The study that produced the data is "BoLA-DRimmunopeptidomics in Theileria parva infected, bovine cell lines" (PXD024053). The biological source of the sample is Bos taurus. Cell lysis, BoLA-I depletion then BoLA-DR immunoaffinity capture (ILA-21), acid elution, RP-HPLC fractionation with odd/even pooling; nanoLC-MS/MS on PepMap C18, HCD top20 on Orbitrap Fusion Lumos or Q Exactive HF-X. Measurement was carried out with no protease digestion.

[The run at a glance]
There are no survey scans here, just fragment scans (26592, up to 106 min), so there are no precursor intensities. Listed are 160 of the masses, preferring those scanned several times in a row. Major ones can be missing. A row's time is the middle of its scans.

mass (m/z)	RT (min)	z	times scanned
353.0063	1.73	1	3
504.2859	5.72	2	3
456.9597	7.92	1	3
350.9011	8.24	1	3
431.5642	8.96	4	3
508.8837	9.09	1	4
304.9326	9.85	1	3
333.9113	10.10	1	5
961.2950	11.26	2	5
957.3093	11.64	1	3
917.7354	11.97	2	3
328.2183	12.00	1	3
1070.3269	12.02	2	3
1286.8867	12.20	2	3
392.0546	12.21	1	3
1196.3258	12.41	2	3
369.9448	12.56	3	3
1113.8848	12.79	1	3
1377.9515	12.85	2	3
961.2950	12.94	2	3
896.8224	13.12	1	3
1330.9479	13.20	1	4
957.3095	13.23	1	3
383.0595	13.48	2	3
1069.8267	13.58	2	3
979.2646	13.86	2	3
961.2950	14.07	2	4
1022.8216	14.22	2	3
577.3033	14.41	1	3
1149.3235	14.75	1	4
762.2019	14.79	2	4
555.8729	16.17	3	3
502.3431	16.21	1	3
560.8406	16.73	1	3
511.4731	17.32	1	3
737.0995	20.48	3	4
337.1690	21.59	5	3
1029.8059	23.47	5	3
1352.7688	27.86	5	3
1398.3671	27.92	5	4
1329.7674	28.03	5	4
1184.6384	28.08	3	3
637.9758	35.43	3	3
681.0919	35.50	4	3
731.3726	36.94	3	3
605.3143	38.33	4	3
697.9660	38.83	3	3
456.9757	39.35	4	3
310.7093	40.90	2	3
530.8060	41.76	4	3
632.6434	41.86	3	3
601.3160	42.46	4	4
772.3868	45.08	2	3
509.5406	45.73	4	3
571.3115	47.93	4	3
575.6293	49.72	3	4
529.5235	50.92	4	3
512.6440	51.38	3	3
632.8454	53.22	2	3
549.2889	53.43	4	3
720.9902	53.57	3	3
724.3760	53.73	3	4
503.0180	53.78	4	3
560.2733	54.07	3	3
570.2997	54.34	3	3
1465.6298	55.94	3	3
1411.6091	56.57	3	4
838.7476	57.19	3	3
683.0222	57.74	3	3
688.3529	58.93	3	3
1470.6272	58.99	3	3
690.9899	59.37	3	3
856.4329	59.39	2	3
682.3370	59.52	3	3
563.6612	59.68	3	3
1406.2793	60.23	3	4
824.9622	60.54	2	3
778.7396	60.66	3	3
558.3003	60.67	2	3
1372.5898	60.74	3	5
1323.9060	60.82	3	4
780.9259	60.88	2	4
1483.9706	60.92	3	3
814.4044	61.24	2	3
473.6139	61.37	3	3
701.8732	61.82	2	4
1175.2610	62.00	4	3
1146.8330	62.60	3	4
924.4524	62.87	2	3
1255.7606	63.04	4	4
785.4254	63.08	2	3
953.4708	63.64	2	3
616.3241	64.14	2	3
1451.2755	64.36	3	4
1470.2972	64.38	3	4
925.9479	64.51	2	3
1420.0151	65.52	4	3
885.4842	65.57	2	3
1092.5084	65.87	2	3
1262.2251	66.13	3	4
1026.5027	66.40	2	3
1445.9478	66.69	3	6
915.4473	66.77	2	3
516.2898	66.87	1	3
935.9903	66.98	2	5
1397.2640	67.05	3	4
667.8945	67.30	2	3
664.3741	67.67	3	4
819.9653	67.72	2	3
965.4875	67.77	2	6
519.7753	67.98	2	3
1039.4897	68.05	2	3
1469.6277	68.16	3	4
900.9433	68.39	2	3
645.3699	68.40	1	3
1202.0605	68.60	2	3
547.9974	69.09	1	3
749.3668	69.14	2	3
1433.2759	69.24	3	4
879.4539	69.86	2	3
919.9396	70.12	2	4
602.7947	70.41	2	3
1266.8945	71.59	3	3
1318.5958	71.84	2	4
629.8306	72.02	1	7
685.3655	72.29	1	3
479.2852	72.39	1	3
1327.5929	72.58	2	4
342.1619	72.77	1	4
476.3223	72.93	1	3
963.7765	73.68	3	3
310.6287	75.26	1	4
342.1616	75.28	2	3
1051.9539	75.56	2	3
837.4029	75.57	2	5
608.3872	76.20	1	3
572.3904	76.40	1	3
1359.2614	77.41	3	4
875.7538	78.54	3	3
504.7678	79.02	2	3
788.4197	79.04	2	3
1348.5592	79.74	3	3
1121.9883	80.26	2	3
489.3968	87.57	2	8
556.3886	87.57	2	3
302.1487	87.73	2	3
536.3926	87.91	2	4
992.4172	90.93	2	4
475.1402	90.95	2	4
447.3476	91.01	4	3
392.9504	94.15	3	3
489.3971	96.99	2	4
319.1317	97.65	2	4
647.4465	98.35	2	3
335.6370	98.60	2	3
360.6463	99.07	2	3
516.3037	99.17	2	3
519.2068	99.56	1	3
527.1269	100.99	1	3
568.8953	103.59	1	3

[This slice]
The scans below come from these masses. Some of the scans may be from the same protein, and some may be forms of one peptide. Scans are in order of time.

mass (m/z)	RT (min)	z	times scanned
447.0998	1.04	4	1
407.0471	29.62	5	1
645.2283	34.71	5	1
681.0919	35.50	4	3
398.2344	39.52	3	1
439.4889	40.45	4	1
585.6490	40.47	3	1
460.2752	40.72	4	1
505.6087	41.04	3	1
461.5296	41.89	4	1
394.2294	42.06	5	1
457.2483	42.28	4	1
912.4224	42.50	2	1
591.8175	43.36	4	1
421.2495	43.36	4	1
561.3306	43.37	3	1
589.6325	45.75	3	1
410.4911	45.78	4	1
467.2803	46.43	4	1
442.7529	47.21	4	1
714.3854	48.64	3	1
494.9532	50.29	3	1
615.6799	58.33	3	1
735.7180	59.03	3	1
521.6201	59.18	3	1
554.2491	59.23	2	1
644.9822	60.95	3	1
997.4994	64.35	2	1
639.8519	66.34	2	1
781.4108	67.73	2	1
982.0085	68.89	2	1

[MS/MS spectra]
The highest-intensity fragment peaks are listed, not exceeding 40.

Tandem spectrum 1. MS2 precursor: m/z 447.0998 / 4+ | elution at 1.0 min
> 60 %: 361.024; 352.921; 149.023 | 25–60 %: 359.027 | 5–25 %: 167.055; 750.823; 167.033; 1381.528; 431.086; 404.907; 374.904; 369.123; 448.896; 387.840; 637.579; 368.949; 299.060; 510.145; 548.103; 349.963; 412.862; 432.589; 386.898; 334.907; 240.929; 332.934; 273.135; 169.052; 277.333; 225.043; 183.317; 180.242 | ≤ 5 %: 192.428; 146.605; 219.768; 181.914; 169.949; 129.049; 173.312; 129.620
Ions assigned: none made
Suggested sequence: no confident match

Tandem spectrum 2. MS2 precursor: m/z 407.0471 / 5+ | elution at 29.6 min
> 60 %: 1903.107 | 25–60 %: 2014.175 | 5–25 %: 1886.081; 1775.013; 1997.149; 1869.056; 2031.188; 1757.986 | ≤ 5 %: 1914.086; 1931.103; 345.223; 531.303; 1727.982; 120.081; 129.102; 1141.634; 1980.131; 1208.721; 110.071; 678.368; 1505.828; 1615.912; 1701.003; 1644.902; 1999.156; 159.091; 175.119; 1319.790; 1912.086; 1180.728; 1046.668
Ions assigned:
* 110.071 = imm(H)
* 120.081 = imm(F)
* 129.102 = b2²⁺
* 159.091 = imm(W)
* 175.119 = y1
* 345.223 = y3
* 531.303 = y4
* 678.368 = y5
* 1141.634 = y9
* 1505.828 = y12
* 1644.902 = y13-NH3
* 1757.986 = y14-NH3
* 1775.013 = y14
* 1886.081 = y15-NH3
* 1903.107 = y15
Suggested sequence: KKIRAHRGLRHFWGLR (secure, 99%)
Source protein: Small ribosomal subunit protein uS13 (RPS18, Q3T0R1)

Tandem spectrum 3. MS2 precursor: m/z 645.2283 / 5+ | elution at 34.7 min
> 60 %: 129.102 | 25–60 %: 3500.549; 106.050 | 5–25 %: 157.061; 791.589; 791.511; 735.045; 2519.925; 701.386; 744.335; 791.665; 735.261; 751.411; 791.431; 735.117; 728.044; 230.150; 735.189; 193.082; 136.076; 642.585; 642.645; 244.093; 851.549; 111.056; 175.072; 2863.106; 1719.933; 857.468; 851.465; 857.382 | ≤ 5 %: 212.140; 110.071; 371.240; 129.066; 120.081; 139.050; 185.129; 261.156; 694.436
Ions assigned: none made
Suggested sequence: unknown

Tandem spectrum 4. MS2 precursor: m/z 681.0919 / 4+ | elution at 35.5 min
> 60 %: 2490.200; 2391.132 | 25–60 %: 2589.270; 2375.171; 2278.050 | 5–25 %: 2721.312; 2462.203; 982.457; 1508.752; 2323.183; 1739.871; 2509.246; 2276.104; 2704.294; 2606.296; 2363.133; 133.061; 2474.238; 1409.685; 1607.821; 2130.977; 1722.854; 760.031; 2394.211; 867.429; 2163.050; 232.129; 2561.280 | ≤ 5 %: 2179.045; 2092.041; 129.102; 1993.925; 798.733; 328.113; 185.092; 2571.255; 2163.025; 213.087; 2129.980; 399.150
Ions assigned:
* 133.061 = y1
* 232.129 = y2
* 760.031 = b19³⁺
* 1508.752 = y13
* 2278.050 = b19
* 2363.133 = a20
* 2391.132 = b20
* 2462.203 = y21-NH3
* 2490.200 = b21
* 2561.280 = a22
* 2571.255 = b22-H2O
* 2589.270 = b22
Suggested sequence: LEHSIDVYQKRCEAFGWNTLVVD-(amid) (uncertain, 60%)
Source protein: Transketolase-like protein 1 (TKTL1, Q2NL26), if the peptide is right

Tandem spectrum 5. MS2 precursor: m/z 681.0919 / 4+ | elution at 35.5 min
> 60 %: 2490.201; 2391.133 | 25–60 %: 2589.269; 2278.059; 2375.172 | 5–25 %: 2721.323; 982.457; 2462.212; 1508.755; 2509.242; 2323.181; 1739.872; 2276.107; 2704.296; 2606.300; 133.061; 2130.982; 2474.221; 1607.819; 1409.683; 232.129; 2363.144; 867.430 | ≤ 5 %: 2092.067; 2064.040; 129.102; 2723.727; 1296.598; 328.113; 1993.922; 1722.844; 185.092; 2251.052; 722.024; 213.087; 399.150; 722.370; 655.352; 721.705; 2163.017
Ions assigned:
* 133.061 = y1
* 232.129 = y2
* 1508.755 = y13
* 2278.059 = b19
* 2363.144 = a20
* 2391.133 = b20
* 2462.212 = y21-NH3
* 2490.201 = b21
* 2589.269 = b22
* 2721.323 = precursor
Suggested sequence: LEHSIDVYQKRCEAFGWNTLVVD-(amid) (uncertain, 60%)
Source protein: Transketolase-like protein 1 (TKTL1, Q2NL26), if the peptide is right

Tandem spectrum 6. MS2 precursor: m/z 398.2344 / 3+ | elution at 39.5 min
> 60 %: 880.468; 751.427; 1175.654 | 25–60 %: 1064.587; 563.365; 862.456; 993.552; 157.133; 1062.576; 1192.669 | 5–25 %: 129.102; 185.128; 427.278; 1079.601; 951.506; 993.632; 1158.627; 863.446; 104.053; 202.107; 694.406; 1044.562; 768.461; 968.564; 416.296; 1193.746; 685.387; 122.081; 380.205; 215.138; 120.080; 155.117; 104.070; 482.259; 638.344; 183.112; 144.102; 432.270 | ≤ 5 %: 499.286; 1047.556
Ions assigned:
* 104.053 = imm(M)
* 120.080 = imm(F)
* 157.133 = int(AL-CO)
* 183.112 = b2-NH3
* 185.128 = int(AL)
* 416.296 = y3
* 432.270 = int(FRK)
* 482.259 = b5-NH3
* 499.286 = b5
* 563.365 = y4
* 694.406 = y5
* 751.427 = y6
* 862.456 = y7-H2O
* 863.446 = y7-NH3
* 880.468 = y7
* 993.552 = y8
* 1044.562 = b9-NH3
* 1047.556 = y9-NH3
* 1064.587 = y9
Suggested sequence: KALEGMFRKL (secure, 99%)
Source protein: GPI-anchor transamidase component GPAA1 (GPAA1, A0A3Q1LJR3)

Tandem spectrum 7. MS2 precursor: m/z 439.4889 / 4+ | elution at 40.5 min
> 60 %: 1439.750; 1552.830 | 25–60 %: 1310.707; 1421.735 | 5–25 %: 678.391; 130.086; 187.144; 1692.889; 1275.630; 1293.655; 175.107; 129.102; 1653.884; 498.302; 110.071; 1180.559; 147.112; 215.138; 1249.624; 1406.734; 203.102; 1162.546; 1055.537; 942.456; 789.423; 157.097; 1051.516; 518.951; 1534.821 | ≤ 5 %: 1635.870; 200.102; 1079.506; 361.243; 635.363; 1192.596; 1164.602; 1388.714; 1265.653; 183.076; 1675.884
Ions assigned:
* 110.071 = imm(H)
* 129.102 = y1-H2O
* 130.086 = y1-NH3
* 147.112 = y1
* 175.107 = a2
* 187.144 = int(TL-CO)
* 203.102 = b2
* 215.138 = int(TL)
* 361.243 = y3
* 498.302 = y4
* 635.363 = y5
* 1310.707 = y10
* 1421.735 = y11-H2O
* 1439.750 = y11
* 1534.821 = y12-H2O
* 1552.830 = y12
* 1635.870 = y13-H2O
* 1653.884 = y13
Suggested sequence: TTLEFRVWSHHTIK (secure, 99%)
Source protein: E3 ubiquitin-protein ligase (WWP1, Q32PG0)

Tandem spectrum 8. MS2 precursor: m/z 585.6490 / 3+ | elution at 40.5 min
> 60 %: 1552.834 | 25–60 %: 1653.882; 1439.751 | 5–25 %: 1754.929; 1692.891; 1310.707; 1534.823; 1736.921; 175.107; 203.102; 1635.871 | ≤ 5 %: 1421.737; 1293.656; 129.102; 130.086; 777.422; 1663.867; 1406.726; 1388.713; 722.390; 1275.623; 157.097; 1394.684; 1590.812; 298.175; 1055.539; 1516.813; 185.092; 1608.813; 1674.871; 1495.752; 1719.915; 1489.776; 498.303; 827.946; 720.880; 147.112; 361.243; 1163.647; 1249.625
Same neutral mass as scan 7, at another charge and at about the same time. Recurring here: scan 7's b2, y1, y3, y4, y10, y11, y12 and y13.
Ions assigned:
* 129.102 = y1-H2O
* 130.086 = y1-NH3
* 147.112 = y1
* 175.107 = a2
* 185.092 = b2-H2O
* 203.102 = b2
* 298.175 = b3-H2O
* 361.243 = y3
* 498.303 = y4
* 722.390 = y6
* 1163.647 = y9
* 1310.707 = y10
* 1394.684 = b11
* 1421.737 = y11-H2O
* 1439.751 = y11
* 1495.752 = b12
* 1534.823 = y12-H2O
* 1552.834 = y12
* 1590.812 = b13-H2O
* 1608.813 = b13
* 1635.871 = y13-H2O
* 1653.882 = y13
* 1754.929 = precursor
Suggested sequence: TTLEFRVWSHHTIK (secure, 99%)
Source protein: E3 ubiquitin-protein ligase (WWP1, Q32PG0)

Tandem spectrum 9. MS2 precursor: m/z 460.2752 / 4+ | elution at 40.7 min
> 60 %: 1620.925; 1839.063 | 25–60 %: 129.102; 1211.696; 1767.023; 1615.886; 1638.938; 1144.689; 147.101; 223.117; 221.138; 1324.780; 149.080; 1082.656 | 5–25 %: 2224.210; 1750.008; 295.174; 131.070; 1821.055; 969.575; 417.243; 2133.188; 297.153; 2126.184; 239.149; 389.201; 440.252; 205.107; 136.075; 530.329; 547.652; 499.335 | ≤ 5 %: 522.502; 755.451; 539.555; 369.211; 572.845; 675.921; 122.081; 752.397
Ions assigned:
* 755.451 = y12²⁺
* 969.575 = y7
* 1082.656 = y8
* 1211.696 = y9
* 1324.780 = y10
* 1620.925 = y13-H2O
* 1638.938 = y13
* 1750.008 = y14-NH3
* 1767.023 = y14
Suggested sequence: AKEGKIEIFRHILQR (secure, 99%)
Source protein: Transient receptor potential cation channel subfamily V member 2 (TRPV2, Q5EA32)

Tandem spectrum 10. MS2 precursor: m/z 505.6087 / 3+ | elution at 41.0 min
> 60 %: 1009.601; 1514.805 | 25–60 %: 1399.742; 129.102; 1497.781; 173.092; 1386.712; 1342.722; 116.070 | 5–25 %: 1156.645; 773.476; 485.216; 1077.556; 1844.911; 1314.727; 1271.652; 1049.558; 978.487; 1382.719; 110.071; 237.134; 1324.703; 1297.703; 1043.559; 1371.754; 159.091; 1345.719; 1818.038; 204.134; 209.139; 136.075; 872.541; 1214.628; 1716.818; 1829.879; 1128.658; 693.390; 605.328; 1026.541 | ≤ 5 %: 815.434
Ions assigned:
* 110.071 = imm(H)
* 116.070 = y1
* 159.091 = imm(W)
* 173.092 = y2
* 815.434 = y7
* 1026.541 = b9-NH3
* 1043.559 = b9
* 1156.645 = b10
* 1314.727 = a11
* 1324.703 = b11-H2O
* 1342.722 = b11
* 1371.754 = a12
* 1382.719 = b12-NH3
* 1386.712 = y12
* 1399.742 = b12
* 1514.805 = precursor
Suggested sequence: KSFLSHNKTIWGP (secure, 99%)
Source protein: RUN and FYVE domain containing 2 (RUFY2, A0ABI0NMX8)

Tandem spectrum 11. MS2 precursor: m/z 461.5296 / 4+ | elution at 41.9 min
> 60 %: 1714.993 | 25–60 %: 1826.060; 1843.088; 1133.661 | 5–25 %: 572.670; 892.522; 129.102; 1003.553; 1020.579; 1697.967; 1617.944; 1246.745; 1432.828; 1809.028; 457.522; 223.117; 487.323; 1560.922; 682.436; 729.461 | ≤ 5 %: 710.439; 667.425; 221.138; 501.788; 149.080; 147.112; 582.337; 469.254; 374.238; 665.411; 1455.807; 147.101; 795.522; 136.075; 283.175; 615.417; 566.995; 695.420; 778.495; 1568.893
Ions assigned:
* 129.102 = y1-H2O
* 136.075 = imm(Y)
* 147.112 = y1
* 283.175 = b3
* 374.238 = y3
* 469.254 = int(PGKW)
* 487.323 = y4
* 582.337 = int(PGKWI)
* 615.417 = y5
* 682.436 = a6
* 695.420 = int(PGKWII)
* 710.439 = b6
* 729.461 = y6
* 892.522 = y7
* 1003.553 = y8-NH3
* 1020.579 = y8
* 1133.661 = y9
* 1246.745 = y10
* 1432.828 = y11
* 1560.922 = y12
* 1617.944 = y13
* 1697.967 = y14-NH3
* 1714.993 = y14
* 1843.088 = precursor
Suggested sequence: KPGKWIIQYNKLNLK (secure, 99%)
Source protein: C-1-tetrahydrofolate synthase, cytoplasmic (MTHFD1, A4FUD0)

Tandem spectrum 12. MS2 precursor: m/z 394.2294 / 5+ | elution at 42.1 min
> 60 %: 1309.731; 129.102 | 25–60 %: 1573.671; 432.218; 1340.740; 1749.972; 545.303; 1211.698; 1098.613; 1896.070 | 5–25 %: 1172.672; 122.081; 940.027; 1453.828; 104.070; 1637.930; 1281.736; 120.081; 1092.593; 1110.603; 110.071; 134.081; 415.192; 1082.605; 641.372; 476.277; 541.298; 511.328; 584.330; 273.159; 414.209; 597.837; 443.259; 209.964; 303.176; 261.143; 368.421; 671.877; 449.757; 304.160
Against scan 9, the neutral mass is about 129.04 Da heavier. Moved by the same mass: that scan's y7 to 1098.613 (y8 here), y8 to 1211.698 (y9 here), y9 to 1340.740 (y10 here), y10 to 1453.828 (y11 here), y14 to 1896.070 (y15 here).
Ions assigned:
* 110.071 = imm(H)
* 120.081 = imm(F)
* 304.160 = y2
* 414.209 = y3-H2O
* 415.192 = y3-NH3
* 432.218 = y3
* 443.259 = int(KEGK)
* 476.277 = y7²⁺
* 541.298 = y8-NH3²⁺
* 545.303 = y4
* 597.837 = y9-NH3²⁺
* 940.027 = y15-NH3²⁺
* 1098.613 = y8
* 1172.672 = b10
* 1211.698 = y9
* 1281.736 = a11
* 1309.731 = b11
* 1340.740 = y10
* 1453.828 = y11
* 1749.972 = y14-H2O
* 1896.070 = y15
Suggested sequence: AKEGKIEIFRHILQRE (secure, 99%)
Source protein: Transient receptor potential cation channel subfamily V member 2 (TRPV2, Q5EA32)

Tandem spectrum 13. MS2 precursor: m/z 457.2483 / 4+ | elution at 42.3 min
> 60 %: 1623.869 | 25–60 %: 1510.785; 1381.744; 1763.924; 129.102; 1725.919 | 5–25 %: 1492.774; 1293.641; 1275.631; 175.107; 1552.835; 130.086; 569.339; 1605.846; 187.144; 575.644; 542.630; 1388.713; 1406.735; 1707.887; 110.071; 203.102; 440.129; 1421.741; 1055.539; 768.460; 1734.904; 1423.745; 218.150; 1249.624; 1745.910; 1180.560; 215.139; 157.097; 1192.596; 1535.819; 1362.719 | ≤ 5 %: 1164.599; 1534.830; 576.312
Compared with scan 7, this peptide measures about 71.04 Da heavier. The peaks in common include scan 7's b2. Shifted by that mass: that scan's y1 to 218.150 (y2 here), y4 to 569.339 (y5 here), y10 to 1381.744 (y11 here), y11 to 1510.785 (y12 here), y12 to 1623.869 (y13 here).
Ions assigned:
* 110.071 = imm(H)
* 175.107 = a2
* 187.144 = int(TL-CO)
* 203.102 = b2
* 215.139 = int(TL)
* 218.150 = y2
* 569.339 = y5
* 575.644 = y14³⁺
* 1381.744 = y11
* 1492.774 = y12-H2O
* 1510.785 = y12
* 1605.846 = y13-H2O
* 1623.869 = y13
* 1707.887 = y14-NH3
Suggested sequence: TTLEFRVWSHHTIKA (probable, 90%)
Source protein: E3 ubiquitin-protein ligase (WWP1, Q32PG0)

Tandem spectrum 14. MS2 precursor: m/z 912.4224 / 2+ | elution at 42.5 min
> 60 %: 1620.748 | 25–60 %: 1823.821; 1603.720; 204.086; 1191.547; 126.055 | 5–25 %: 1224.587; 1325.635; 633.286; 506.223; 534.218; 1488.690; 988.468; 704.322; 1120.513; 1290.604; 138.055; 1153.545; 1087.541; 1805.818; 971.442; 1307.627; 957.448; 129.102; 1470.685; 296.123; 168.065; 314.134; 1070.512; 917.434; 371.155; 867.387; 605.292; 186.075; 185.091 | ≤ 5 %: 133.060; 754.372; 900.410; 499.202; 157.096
Ions assigned:
* 371.155 = b4
* 1224.587 = y12
* 1290.604 = b13-NH3
* 1307.627 = b13
* 1325.635 = y13
* 1823.821 = precursor
Suggested sequence: EPGSAGTWNPGRPEPGSAG (uncertain, 55%)
Source protein: Fibrinogen alpha chain (FGA, P02672), if the peptide is right

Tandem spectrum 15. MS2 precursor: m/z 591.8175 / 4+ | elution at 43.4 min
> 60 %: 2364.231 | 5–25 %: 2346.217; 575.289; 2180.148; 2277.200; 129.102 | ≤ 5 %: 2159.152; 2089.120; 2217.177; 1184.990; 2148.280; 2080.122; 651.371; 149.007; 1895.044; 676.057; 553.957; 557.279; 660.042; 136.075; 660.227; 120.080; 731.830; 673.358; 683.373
Ions assigned:
* 120.080 = imm(F)
* 1895.044 = b17
* 2089.120 = b19
* 2180.148 = y20
* 2217.177 = b21
* 2277.200 = y21
* 2364.231 = precursor
Suggested sequence: SPTKREPALQRVGVFLDHGAGE (uncertain, 60%)
Source protein: Tripartite motif containing 4 (TRIM4, A0A3Q1LVT3), if the peptide is right

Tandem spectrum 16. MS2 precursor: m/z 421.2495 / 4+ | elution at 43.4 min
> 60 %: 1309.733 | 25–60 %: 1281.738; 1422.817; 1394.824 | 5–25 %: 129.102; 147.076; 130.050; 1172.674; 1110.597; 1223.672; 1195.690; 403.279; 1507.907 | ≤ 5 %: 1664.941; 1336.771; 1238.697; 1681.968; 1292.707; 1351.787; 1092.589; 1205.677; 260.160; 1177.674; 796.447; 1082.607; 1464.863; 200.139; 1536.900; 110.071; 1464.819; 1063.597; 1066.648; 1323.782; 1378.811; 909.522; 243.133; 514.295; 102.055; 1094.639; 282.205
Relative to scan 12, the neutral mass is about 285.14 Da lighter. Recurring here: that scan's b10 and b11. Moved by the same mass: that scan's y3 to 147.076 (y1 here), y4 to 260.160 (y2 here).
Ions assigned:
* 102.055 = imm(E)
* 110.071 = imm(H)
* 130.050 = y1-NH3
* 147.076 = y1
* 200.139 = b2
* 243.133 = y2-NH3
* 260.160 = y2
* 514.295 = b5
* 796.447 = y6-NH3
* 909.522 = y7-NH3
* 1172.674 = b10
* 1281.738 = a11
* 1292.707 = b11-NH3
* 1309.733 = b11
* 1336.771 = y11-NH3
* 1394.824 = a12
* 1422.817 = b12
* 1464.819 = y12-H2O
* 1681.968 = precursor
Suggested sequence: AKEGKIEIFRHILQ (probable, 90%)
Source protein: Transient receptor potential cation channel subfamily V member 2 (TRPV2, Q5EA32)

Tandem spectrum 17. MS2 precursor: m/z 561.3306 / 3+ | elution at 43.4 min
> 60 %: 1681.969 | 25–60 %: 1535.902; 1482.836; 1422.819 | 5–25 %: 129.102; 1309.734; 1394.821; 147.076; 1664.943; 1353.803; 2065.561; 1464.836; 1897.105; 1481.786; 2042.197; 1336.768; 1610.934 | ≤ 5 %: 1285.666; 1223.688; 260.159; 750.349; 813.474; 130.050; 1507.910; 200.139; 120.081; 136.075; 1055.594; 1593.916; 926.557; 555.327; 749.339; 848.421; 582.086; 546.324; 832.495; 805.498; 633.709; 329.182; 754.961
Same neutral mass as scan 16, in a different charge state and at about the same time. Shared peaks include that scan's b2, b11, b12, y1 and y2.
Ions assigned:
* 120.081 = imm(F)
* 130.050 = y1-NH3
* 147.076 = y1
* 200.139 = b2
* 260.159 = y2
* 329.182 = b3
* 555.327 = precursor-H2O³⁺
* 813.474 = y6
* 926.557 = y7
* 1055.594 = y8
* 1309.734 = b11
* 1336.768 = y11-NH3
* 1353.803 = y11
* 1394.821 = a12
* 1422.819 = b12
* 1464.836 = y12-H2O
* 1482.836 = y12
* 1507.910 = a13
* 1535.902 = b13
* 1593.916 = y13-NH3
* 1610.934 = y13
* 1681.969 = precursor
Suggested sequence: AKEGKIEIFRHILQ (secure, 99%)
Source protein: Transient receptor potential cation channel subfamily V member 2 (TRPV2, Q5EA32)

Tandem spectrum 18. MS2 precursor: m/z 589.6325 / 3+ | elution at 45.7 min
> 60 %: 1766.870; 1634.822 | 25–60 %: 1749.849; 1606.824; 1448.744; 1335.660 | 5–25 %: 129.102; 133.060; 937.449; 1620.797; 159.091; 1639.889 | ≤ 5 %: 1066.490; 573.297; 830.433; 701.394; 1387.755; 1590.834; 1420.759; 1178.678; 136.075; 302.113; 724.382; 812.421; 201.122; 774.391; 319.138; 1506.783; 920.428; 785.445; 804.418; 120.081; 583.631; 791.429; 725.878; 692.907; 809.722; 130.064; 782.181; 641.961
Ions assigned:
* 133.060 = y1
* 136.075 = imm(Y)
* 159.091 = imm(W)
* 302.113 = y2-NH3
* 319.138 = y2
* 573.297 = b5
* 583.631 = precursor-H2O³⁺
* 701.394 = b6
* 774.391 = y6
* 812.421 = b7-H2O
* 830.433 = b7
* 920.428 = y7-NH3
* 937.449 = y7
* 1066.490 = y8
* 1335.660 = b11
* 1448.744 = b12
* 1606.824 = a13
* 1634.822 = b13
* 1766.870 = precursor
Suggested sequence: SDRTIKEYARDIWN (secure, 99%)
Source protein: Glycogen phosphorylase, liver form (PYGL, Q0VCM4)

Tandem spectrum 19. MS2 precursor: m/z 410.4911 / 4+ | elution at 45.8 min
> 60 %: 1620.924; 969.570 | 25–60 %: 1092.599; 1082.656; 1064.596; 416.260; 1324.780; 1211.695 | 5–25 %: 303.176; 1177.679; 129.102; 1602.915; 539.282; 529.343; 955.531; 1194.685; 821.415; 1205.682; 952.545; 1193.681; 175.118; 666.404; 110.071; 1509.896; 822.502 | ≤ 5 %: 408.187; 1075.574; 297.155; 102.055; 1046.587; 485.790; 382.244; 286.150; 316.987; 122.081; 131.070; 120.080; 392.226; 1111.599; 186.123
Against scan 9, the neutral mass is about 199.14 Da lighter. Shared peaks include scan 9's y7, y8, y9 and y10.
Ions assigned:
* 102.055 = a1
* 110.071 = imm(H)
* 120.080 = imm(F)
* 175.118 = y1
* 186.123 = int(GK)
* 286.150 = y2-NH3
* 297.155 = b3-H2O
* 303.176 = y2
* 416.260 = y3
* 529.343 = y4
* 539.282 = b5-H2O
* 666.404 = y5
* 822.502 = y6
* 952.545 = y7-NH3
* 955.531 = b8-H2O
* 969.570 = y7
* 1082.656 = y8
* 1092.599 = b9-H2O
* 1193.681 = y9-H2O
* 1194.685 = y9-H2O M+1
* 1205.682 = b10-H2O
* 1211.695 = y9
* 1324.780 = y10
* 1509.896 = y12
Suggested sequence: EGKIEIFRHILQR (secure, 99%)
Source protein: Transient receptor potential cation channel subfamily V member 2 (TRPV2, Q5EA32)

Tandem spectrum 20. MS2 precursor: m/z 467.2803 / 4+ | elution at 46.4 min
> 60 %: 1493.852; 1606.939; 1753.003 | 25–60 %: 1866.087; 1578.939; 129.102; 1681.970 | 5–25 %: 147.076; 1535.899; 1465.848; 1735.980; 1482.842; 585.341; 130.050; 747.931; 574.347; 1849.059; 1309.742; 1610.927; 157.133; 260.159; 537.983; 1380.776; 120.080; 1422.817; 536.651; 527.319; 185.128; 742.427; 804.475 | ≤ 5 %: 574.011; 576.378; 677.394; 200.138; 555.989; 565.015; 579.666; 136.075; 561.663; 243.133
Compared with scan 17, this peptide measures about 184.12 Da heavier. The peaks in common include that scan's y1, y2, y12 and y13. Moved by the same mass: that scan's b11 to 1493.852 (b13 here), b12 to 1606.939 (b14 here).
Ions assigned:
* 120.080 = imm(F)
* 130.050 = y1-NH3
* 147.076 = y1
* 157.133 = a2
* 185.128 = b2
* 200.138 = int(AK)
* 243.133 = y2-NH3
* 260.159 = y2
* 527.319 = b10²⁺
* 574.011 = b15³⁺
* 574.347 = b15³⁺ M+1
* 677.394 = y11²⁺
* 1465.848 = a13
* 1482.842 = y12
* 1493.852 = b13
* 1578.939 = a14
* 1606.939 = b14
* 1610.927 = y13
* 1681.970 = y14
* 1735.980 = y15-NH3
* 1753.003 = y15
* 1866.087 = precursor
Suggested sequence: LAAKEGKIEIFRHILQ (secure, 99%)
Source protein: Transient receptor potential cation channel subfamily V member 2 (TRPV2, Q5EA32)

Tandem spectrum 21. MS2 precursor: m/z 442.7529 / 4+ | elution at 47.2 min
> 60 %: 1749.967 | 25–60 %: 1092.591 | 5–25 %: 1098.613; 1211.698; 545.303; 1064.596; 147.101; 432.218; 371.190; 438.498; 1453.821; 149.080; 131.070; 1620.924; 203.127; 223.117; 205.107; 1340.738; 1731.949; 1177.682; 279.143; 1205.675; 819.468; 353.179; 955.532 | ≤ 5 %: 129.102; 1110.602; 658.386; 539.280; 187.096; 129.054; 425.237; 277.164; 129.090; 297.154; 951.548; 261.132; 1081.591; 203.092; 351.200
Relative to scan 19, the neutral mass is about 129.05 Da heavier. Moved by the same mass: that scan's y2 to 432.218 (y3 here), y3 to 545.303 (y4 here), y4 to 658.386 (y5 here), y6 to 951.548 (y7 here), y7 to 1098.613 (y8 here).
Ions assigned:
* 149.080 = b3-H2O²⁺
* 297.154 = b3-H2O
* 432.218 = y3
* 438.498 = precursor-NH3⁴⁺
* 539.280 = b5-H2O
* 545.303 = y4
* 658.386 = y5
* 951.548 = y7
* 955.532 = b8-H2O
* 1081.591 = y8-NH3
* 1092.591 = b9-H2O
* 1098.613 = y8
* 1110.602 = b9
* 1205.675 = b10-H2O
* 1211.698 = y9
* 1340.738 = y10
* 1453.821 = y11
* 1620.924 = b13
Suggested sequence: EGKIEIFRHILQRE (secure, 99%)
Source protein: Transient receptor potential cation channel subfamily V member 2 (TRPV2, Q5EA32)

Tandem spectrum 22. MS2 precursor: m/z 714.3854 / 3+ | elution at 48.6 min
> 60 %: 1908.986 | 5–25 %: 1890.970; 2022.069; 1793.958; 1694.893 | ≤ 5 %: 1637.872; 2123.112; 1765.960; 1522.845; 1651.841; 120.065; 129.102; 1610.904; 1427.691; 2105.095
Ions assigned:
* 120.065 = y1
* 1522.845 = b12
* 1637.872 = b13
* 1694.893 = b14
* 1765.960 = a15
* 1793.958 = b15
* 1890.970 = b16-H2O
* 1908.986 = b16
* 2022.069 = b17
Suggested sequence: EKPREHSIRILYDGVDIT (probable, 90%)
Source protein: 2-phosphoxylose phosphatase 1 (PXYLP1, A0A3Q1LL03)

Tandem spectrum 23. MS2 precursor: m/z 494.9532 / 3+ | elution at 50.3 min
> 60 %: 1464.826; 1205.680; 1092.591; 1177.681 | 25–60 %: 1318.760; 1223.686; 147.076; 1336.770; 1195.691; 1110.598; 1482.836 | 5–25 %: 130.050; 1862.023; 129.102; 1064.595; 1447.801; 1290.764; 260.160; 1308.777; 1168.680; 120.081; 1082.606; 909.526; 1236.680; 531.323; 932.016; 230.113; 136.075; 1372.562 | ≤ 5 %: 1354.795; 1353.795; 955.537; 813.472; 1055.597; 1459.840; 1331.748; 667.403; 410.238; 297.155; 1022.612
Compared with scan 19, this peptide measures about 156.10 Da lighter. Shifted by that mass: that scan's y2 to 147.076 (y1 here), y3 to 260.160 (y2 here), y7 to 813.472 (y6 here), y9 to 1055.597 (y8 here), y10 to 1168.680 (y9 here).
Ions assigned:
* 120.081 = imm(F)
* 130.050 = y1-NH3
* 147.076 = y1
* 260.160 = y2
* 297.155 = b3-H2O
* 410.238 = b4-H2O
* 813.472 = y6
* 909.526 = y7-NH3
* 955.537 = b8-H2O
* 1055.597 = y8
* 1082.606 = a9
* 1092.591 = b9-H2O
* 1110.598 = b9
* 1168.680 = y9
* 1195.691 = a10
* 1205.680 = b10-H2O
* 1223.686 = b10
* 1308.777 = a11
* 1318.760 = b11-H2O
* 1336.770 = b11
* 1353.795 = y11
* 1354.795 = y11 M+1
* 1482.836 = precursor
Suggested sequence: EGKIEIFRHILQ (secure, 98%)
Source protein: Transient receptor potential cation channel subfamily V member 2 (TRPV2, Q5EA32)

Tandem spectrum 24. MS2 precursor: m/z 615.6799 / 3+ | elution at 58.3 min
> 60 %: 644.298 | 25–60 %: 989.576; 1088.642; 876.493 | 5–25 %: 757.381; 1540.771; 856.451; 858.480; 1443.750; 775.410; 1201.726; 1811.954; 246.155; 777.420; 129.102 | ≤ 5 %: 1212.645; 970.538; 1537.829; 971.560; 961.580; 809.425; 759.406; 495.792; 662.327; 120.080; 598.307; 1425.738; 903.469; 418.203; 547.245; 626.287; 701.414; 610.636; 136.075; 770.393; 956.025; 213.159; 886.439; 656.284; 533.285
Ions assigned:
* 213.159 = int(VL)
* 246.155 = y2
* 418.203 = y4
* 547.245 = y5
* 626.287 = y6-H2O
* 644.298 = y6
* 757.381 = y7
* 759.406 = b8-H2O
* 777.420 = b8
* 856.451 = y8
* 858.480 = b9-H2O
* 876.493 = b9
* 961.580 = a10
* 971.560 = b10-H2O
* 989.576 = b10
* 1088.642 = b11
* 1201.726 = b12
Suggested sequence: GPLHGTITVLVIPEGDAR (probable, 90%)
Source protein: A disintegrin and metalloproteinase with thrombospondin motifs 2 (ADAMTS2, P79331)

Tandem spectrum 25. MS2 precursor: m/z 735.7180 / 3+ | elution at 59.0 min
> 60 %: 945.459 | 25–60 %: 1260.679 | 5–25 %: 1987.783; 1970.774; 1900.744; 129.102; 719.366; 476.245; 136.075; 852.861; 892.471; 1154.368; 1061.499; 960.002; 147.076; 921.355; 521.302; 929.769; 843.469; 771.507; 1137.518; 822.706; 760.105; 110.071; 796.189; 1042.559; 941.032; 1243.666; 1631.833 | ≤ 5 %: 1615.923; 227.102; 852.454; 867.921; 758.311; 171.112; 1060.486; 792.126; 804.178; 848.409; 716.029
Ions assigned:
* 171.112 = b2
* 227.102 = int(PE)
* 476.245 = y4
* 719.366 = y7
* 771.507 = b7
* 848.409 = y8
* 945.459 = y9
* 1060.486 = y10
* 1260.679 = b12
Suggested sequence: VALLKVFTDSADPEGSVSQKN (probable, 90%)
Source protein: Transmembrane protein 123 (TMEM123, A0A3Q1M582)

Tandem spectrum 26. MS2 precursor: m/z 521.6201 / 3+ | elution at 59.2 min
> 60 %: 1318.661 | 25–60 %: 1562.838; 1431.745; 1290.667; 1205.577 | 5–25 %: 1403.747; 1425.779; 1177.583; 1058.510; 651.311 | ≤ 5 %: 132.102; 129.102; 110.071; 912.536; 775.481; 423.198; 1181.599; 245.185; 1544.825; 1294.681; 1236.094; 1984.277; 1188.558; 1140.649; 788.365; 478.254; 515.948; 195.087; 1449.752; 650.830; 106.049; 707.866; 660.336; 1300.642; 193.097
Ions assigned:
* 110.071 = imm(H)
* 132.102 = y1
* 195.087 = b2
* 245.185 = y2
* 423.198 = b4
* 515.948 = precursor-NH3³⁺
* 650.830 = b11-H2O²⁺
* 651.311 = b6
* 707.866 = b12-NH3²⁺
* 775.481 = y6
* 788.365 = b7
* 912.536 = y7
* 1058.510 = b9
* 1140.649 = y9
* 1177.583 = a10
* 1188.558 = b10-NH3
* 1205.577 = b10
* 1290.667 = a11
* 1300.642 = b11-H2O
* 1318.661 = b11
* 1403.747 = a12
* 1425.779 = y12
* 1431.745 = b12
* 1562.838 = precursor
Suggested sequence: HGIDLDHNRFLIL (secure, 99%)
Source protein: Structural maintenance of chromosomes protein (SMC4, E1BMZ9)

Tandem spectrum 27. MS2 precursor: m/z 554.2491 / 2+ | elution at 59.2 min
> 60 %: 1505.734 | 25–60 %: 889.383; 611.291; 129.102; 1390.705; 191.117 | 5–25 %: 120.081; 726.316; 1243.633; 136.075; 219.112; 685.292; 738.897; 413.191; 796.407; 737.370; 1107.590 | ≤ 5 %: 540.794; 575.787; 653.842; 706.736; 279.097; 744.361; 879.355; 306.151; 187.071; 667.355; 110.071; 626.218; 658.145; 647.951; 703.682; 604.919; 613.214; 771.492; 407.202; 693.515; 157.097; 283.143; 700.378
Ions assigned:
* 110.071 = imm(H)
* 120.081 = imm(F)
* 136.075 = imm(Y)
* 191.117 = a2
* 219.112 = b2
* 306.151 = y5²⁺
* 407.202 = int(PTHA)
* 413.191 = y3
* 611.291 = y5
* 726.316 = y6
* 889.383 = y7
Suggested sequence: AFYDPTHAW (probable, 85%)
Source protein: Mitotic checkpoint protein BUB3 (BUB3, Q1JQB2)

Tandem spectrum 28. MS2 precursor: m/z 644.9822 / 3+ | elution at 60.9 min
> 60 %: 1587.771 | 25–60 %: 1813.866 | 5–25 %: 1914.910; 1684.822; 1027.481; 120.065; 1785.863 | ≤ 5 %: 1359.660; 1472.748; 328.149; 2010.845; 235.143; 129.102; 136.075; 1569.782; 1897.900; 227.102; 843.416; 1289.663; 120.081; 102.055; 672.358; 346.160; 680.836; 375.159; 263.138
Ions assigned:
* 102.055 = y1-H2O
* 120.065 = y1
* 120.081 = imm(F)
* 227.102 = int(PE)
* 328.149 = y3-H2O
* 346.160 = y3
* 1359.660 = b11
* 1472.748 = b12
* 1587.771 = b13
* 1684.822 = b14
* 1785.863 = a15
* 1813.866 = b15
Suggested sequence: DEEINRFARLDIDPET (probable, 90%)
Source protein: C-1-tetrahydrofolate synthase, cytoplasmic (MTHFD1, A4FUD0)

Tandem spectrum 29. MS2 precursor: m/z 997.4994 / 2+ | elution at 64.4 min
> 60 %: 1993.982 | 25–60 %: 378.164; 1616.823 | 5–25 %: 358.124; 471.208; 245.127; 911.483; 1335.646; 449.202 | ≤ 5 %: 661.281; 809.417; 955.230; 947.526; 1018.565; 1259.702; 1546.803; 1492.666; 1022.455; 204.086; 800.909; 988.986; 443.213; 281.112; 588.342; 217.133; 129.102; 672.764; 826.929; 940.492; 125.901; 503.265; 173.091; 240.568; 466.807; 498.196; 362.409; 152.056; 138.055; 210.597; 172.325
Ions assigned:
* 281.112 = y2
* 358.124 = b3
* 378.164 = y3
* 443.213 = a4
* 449.202 = y4
* 471.208 = b4
* 661.281 = y6-NH3
* 911.483 = b8
* 988.986 = precursor-NH3²⁺
* 1616.823 = b14
* 1993.982 = precursor
Suggested sequence: (ac)-AEDIQAKIKNYQTAPFD (probable, 90%)
Source protein: Cytochrome c oxidase subunit 6B1 (COX6B1, P00429)

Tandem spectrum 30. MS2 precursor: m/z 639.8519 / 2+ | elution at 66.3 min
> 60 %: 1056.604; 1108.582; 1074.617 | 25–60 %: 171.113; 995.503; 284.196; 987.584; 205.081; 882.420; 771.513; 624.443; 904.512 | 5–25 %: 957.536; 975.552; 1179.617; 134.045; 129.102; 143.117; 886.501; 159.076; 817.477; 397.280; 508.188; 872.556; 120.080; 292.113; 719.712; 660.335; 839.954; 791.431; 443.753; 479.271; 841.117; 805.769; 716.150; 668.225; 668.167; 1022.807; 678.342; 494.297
Against scan 25, this peptide measures about 926.44 Da lighter. The peaks in common include scan 25's b2 and b7. Shifted by that mass: scan 25's y10 to 134.045 (y1 here).
Ions assigned:
* 120.080 = imm(F)
* 134.045 = y1
* 143.117 = a2
* 159.076 = int(SA)
* 171.113 = b2
* 205.081 = y2
* 284.196 = b3
* 292.113 = y3
* 397.280 = b4
* 494.297 = b9²⁺
* 508.188 = y5
* 624.443 = b6
* 771.513 = b7
* 872.556 = b8
* 882.420 = y8
* 987.584 = b9
* 995.503 = y9
* 1056.604 = b10-H2O
* 1074.617 = b10
* 1108.582 = y10
* 1179.617 = y11
Suggested sequence: VALLKVFTDSAD (secure, 99%)
Source protein: Transmembrane protein 123 (TMEM123, A0A3Q1M582)

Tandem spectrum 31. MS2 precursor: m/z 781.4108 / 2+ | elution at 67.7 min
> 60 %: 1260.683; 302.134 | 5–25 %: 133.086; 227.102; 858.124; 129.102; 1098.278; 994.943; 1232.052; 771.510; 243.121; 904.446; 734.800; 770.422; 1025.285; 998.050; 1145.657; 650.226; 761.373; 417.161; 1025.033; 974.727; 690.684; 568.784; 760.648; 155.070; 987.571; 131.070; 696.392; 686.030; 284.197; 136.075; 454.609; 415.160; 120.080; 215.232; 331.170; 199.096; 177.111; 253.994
Relative to scan 30, the neutral mass is about 283.12 Da heavier. Shared peaks include that scan's b3 and b7. Moved by the same mass: that scan's y1 to 417.161 (y4 here).
Ions assigned:
* 120.080 = imm(F)
* 227.102 = int(PE)
* 284.197 = b3
* 302.134 = y3
* 417.161 = y4
* 771.510 = b7
* 1145.657 = b11
* 1260.683 = b12
Suggested sequence: VALLKVFTDSADPEG (probable, 90%)
Source protein: Transmembrane protein 123 (TMEM123, A0A3Q1M582)

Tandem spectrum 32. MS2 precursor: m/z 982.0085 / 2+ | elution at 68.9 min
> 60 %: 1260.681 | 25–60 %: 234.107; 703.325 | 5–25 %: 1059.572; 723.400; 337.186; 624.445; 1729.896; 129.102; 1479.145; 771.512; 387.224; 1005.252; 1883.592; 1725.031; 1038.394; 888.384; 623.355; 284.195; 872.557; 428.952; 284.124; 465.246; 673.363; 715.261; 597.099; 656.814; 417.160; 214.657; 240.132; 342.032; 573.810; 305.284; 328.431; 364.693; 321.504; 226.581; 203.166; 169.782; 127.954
Against scan 25, this peptide measures about 242.13 Da lighter. The peaks in common include that scan's b7 and b12. Shifted by that mass: that scan's y9 to 703.325 (y7 here).
Ions assigned:
* 234.107 = y2
* 284.124 = int(ADP)
* 284.195 = b3
* 624.445 = b6
* 703.325 = y7
* 771.512 = b7
* 872.557 = b8
* 1260.681 = b12
* 1729.896 = b17
Suggested sequence: VALLKVFTDSADPEGSVSQ (probable, 90%)
Source protein: Transmembrane protein 123 (TMEM123, A0A3Q1M582)

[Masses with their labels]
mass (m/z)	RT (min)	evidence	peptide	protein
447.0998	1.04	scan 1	unknown	-
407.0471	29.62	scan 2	KKIRAHRGLRHFWGLR	RPS18
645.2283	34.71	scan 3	unknown	-
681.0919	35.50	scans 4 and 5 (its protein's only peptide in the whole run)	LEHSIDVYQKRCEAFGWNTLVVD-(amid) (uncertain)	TKTL1, if the peptide is right (rests on one peptide)
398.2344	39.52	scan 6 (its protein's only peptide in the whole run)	KALEGMFRKL	GPAA1 (rests on one peptide)
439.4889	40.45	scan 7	TTLEFRVWSHHTIK	WWP1
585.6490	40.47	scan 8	TTLEFRVWSHHTIK	WWP1
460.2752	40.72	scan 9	AKEGKIEIFRHILQR	TRPV2
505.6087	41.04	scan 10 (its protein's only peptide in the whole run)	KSFLSHNKTIWGP	RUFY2 (rests on one peptide)
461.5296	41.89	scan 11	KPGKWIIQYNKLNLK	MTHFD1
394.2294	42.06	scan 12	AKEGKIEIFRHILQRE	TRPV2
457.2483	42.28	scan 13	TTLEFRVWSHHTIKA	WWP1
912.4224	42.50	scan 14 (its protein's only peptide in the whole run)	EPGSAGTWNPGRPEPGSAG (uncertain)	FGA, if the peptide is right (rests on one peptide)
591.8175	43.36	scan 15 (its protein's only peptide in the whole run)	SPTKREPALQRVGVFLDHGAGE (uncertain)	TRIM4, if the peptide is right (rests on one peptide)
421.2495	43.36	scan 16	AKEGKIEIFRHILQ	TRPV2
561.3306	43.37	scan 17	AKEGKIEIFRHILQ	TRPV2
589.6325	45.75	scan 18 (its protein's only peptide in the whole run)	SDRTIKEYARDIWN	PYGL (rests on one peptide)
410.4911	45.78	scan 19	EGKIEIFRHILQR	TRPV2
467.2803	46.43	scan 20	LAAKEGKIEIFRHILQ	TRPV2
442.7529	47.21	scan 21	EGKIEIFRHILQRE	TRPV2
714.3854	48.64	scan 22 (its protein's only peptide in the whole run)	EKPREHSIRILYDGVDIT	PXYLP1 (rests on one peptide)
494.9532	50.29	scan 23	EGKIEIFRHILQ	TRPV2
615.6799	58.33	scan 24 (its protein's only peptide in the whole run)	GPLHGTITVLVIPEGDAR	ADAMTS2 (rests on one peptide)
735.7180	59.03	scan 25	VALLKVFTDSADPEGSVSQKN	TMEM123
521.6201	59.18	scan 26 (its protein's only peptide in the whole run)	HGIDLDHNRFLIL	SMC4 (rests on one peptide)
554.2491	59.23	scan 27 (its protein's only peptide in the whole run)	AFYDPTHAW	BUB3 (rests on one peptide)
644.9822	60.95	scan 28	DEEINRFARLDIDPET	MTHFD1
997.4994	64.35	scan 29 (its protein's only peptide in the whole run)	(ac)-AEDIQAKIKNYQTAPFD	COX6B1 (rests on one peptide)
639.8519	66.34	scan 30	VALLKVFTDSAD	TMEM123
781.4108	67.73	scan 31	VALLKVFTDSADPEG	TMEM123
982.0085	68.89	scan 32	VALLKVFTDSADPEGSVSQ	TMEM123

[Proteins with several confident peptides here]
- Scans 7, 8 and 13: 2 peptides of E3 ubiquitin-protein ligase (WWP1, Q32PG0). These scans cover residues 76-90 of its 921 residues.
- Scans 9, 12, 16, 17, 19, 20, 21 and 23: 7 peptides of Transient receptor potential cation channel subfamily V member 2 (TRPV2, Q5EA32). These scans cover residues 296-313 of its 753 residues.
- Scans 11 and 28: 2 peptides of C-1-tetrahydrofolate synthase, cytoplasmic (MTHFD1, A4FUD0). These scans cover residues 299-313 and 512-527 of its 935 residues.
- Scans 25, 30, 31 and 32: 4 peptides of Transmembrane protein 123 (TMEM123, A0A3Q1M582). These scans cover residues 20-40 of its 340 residues.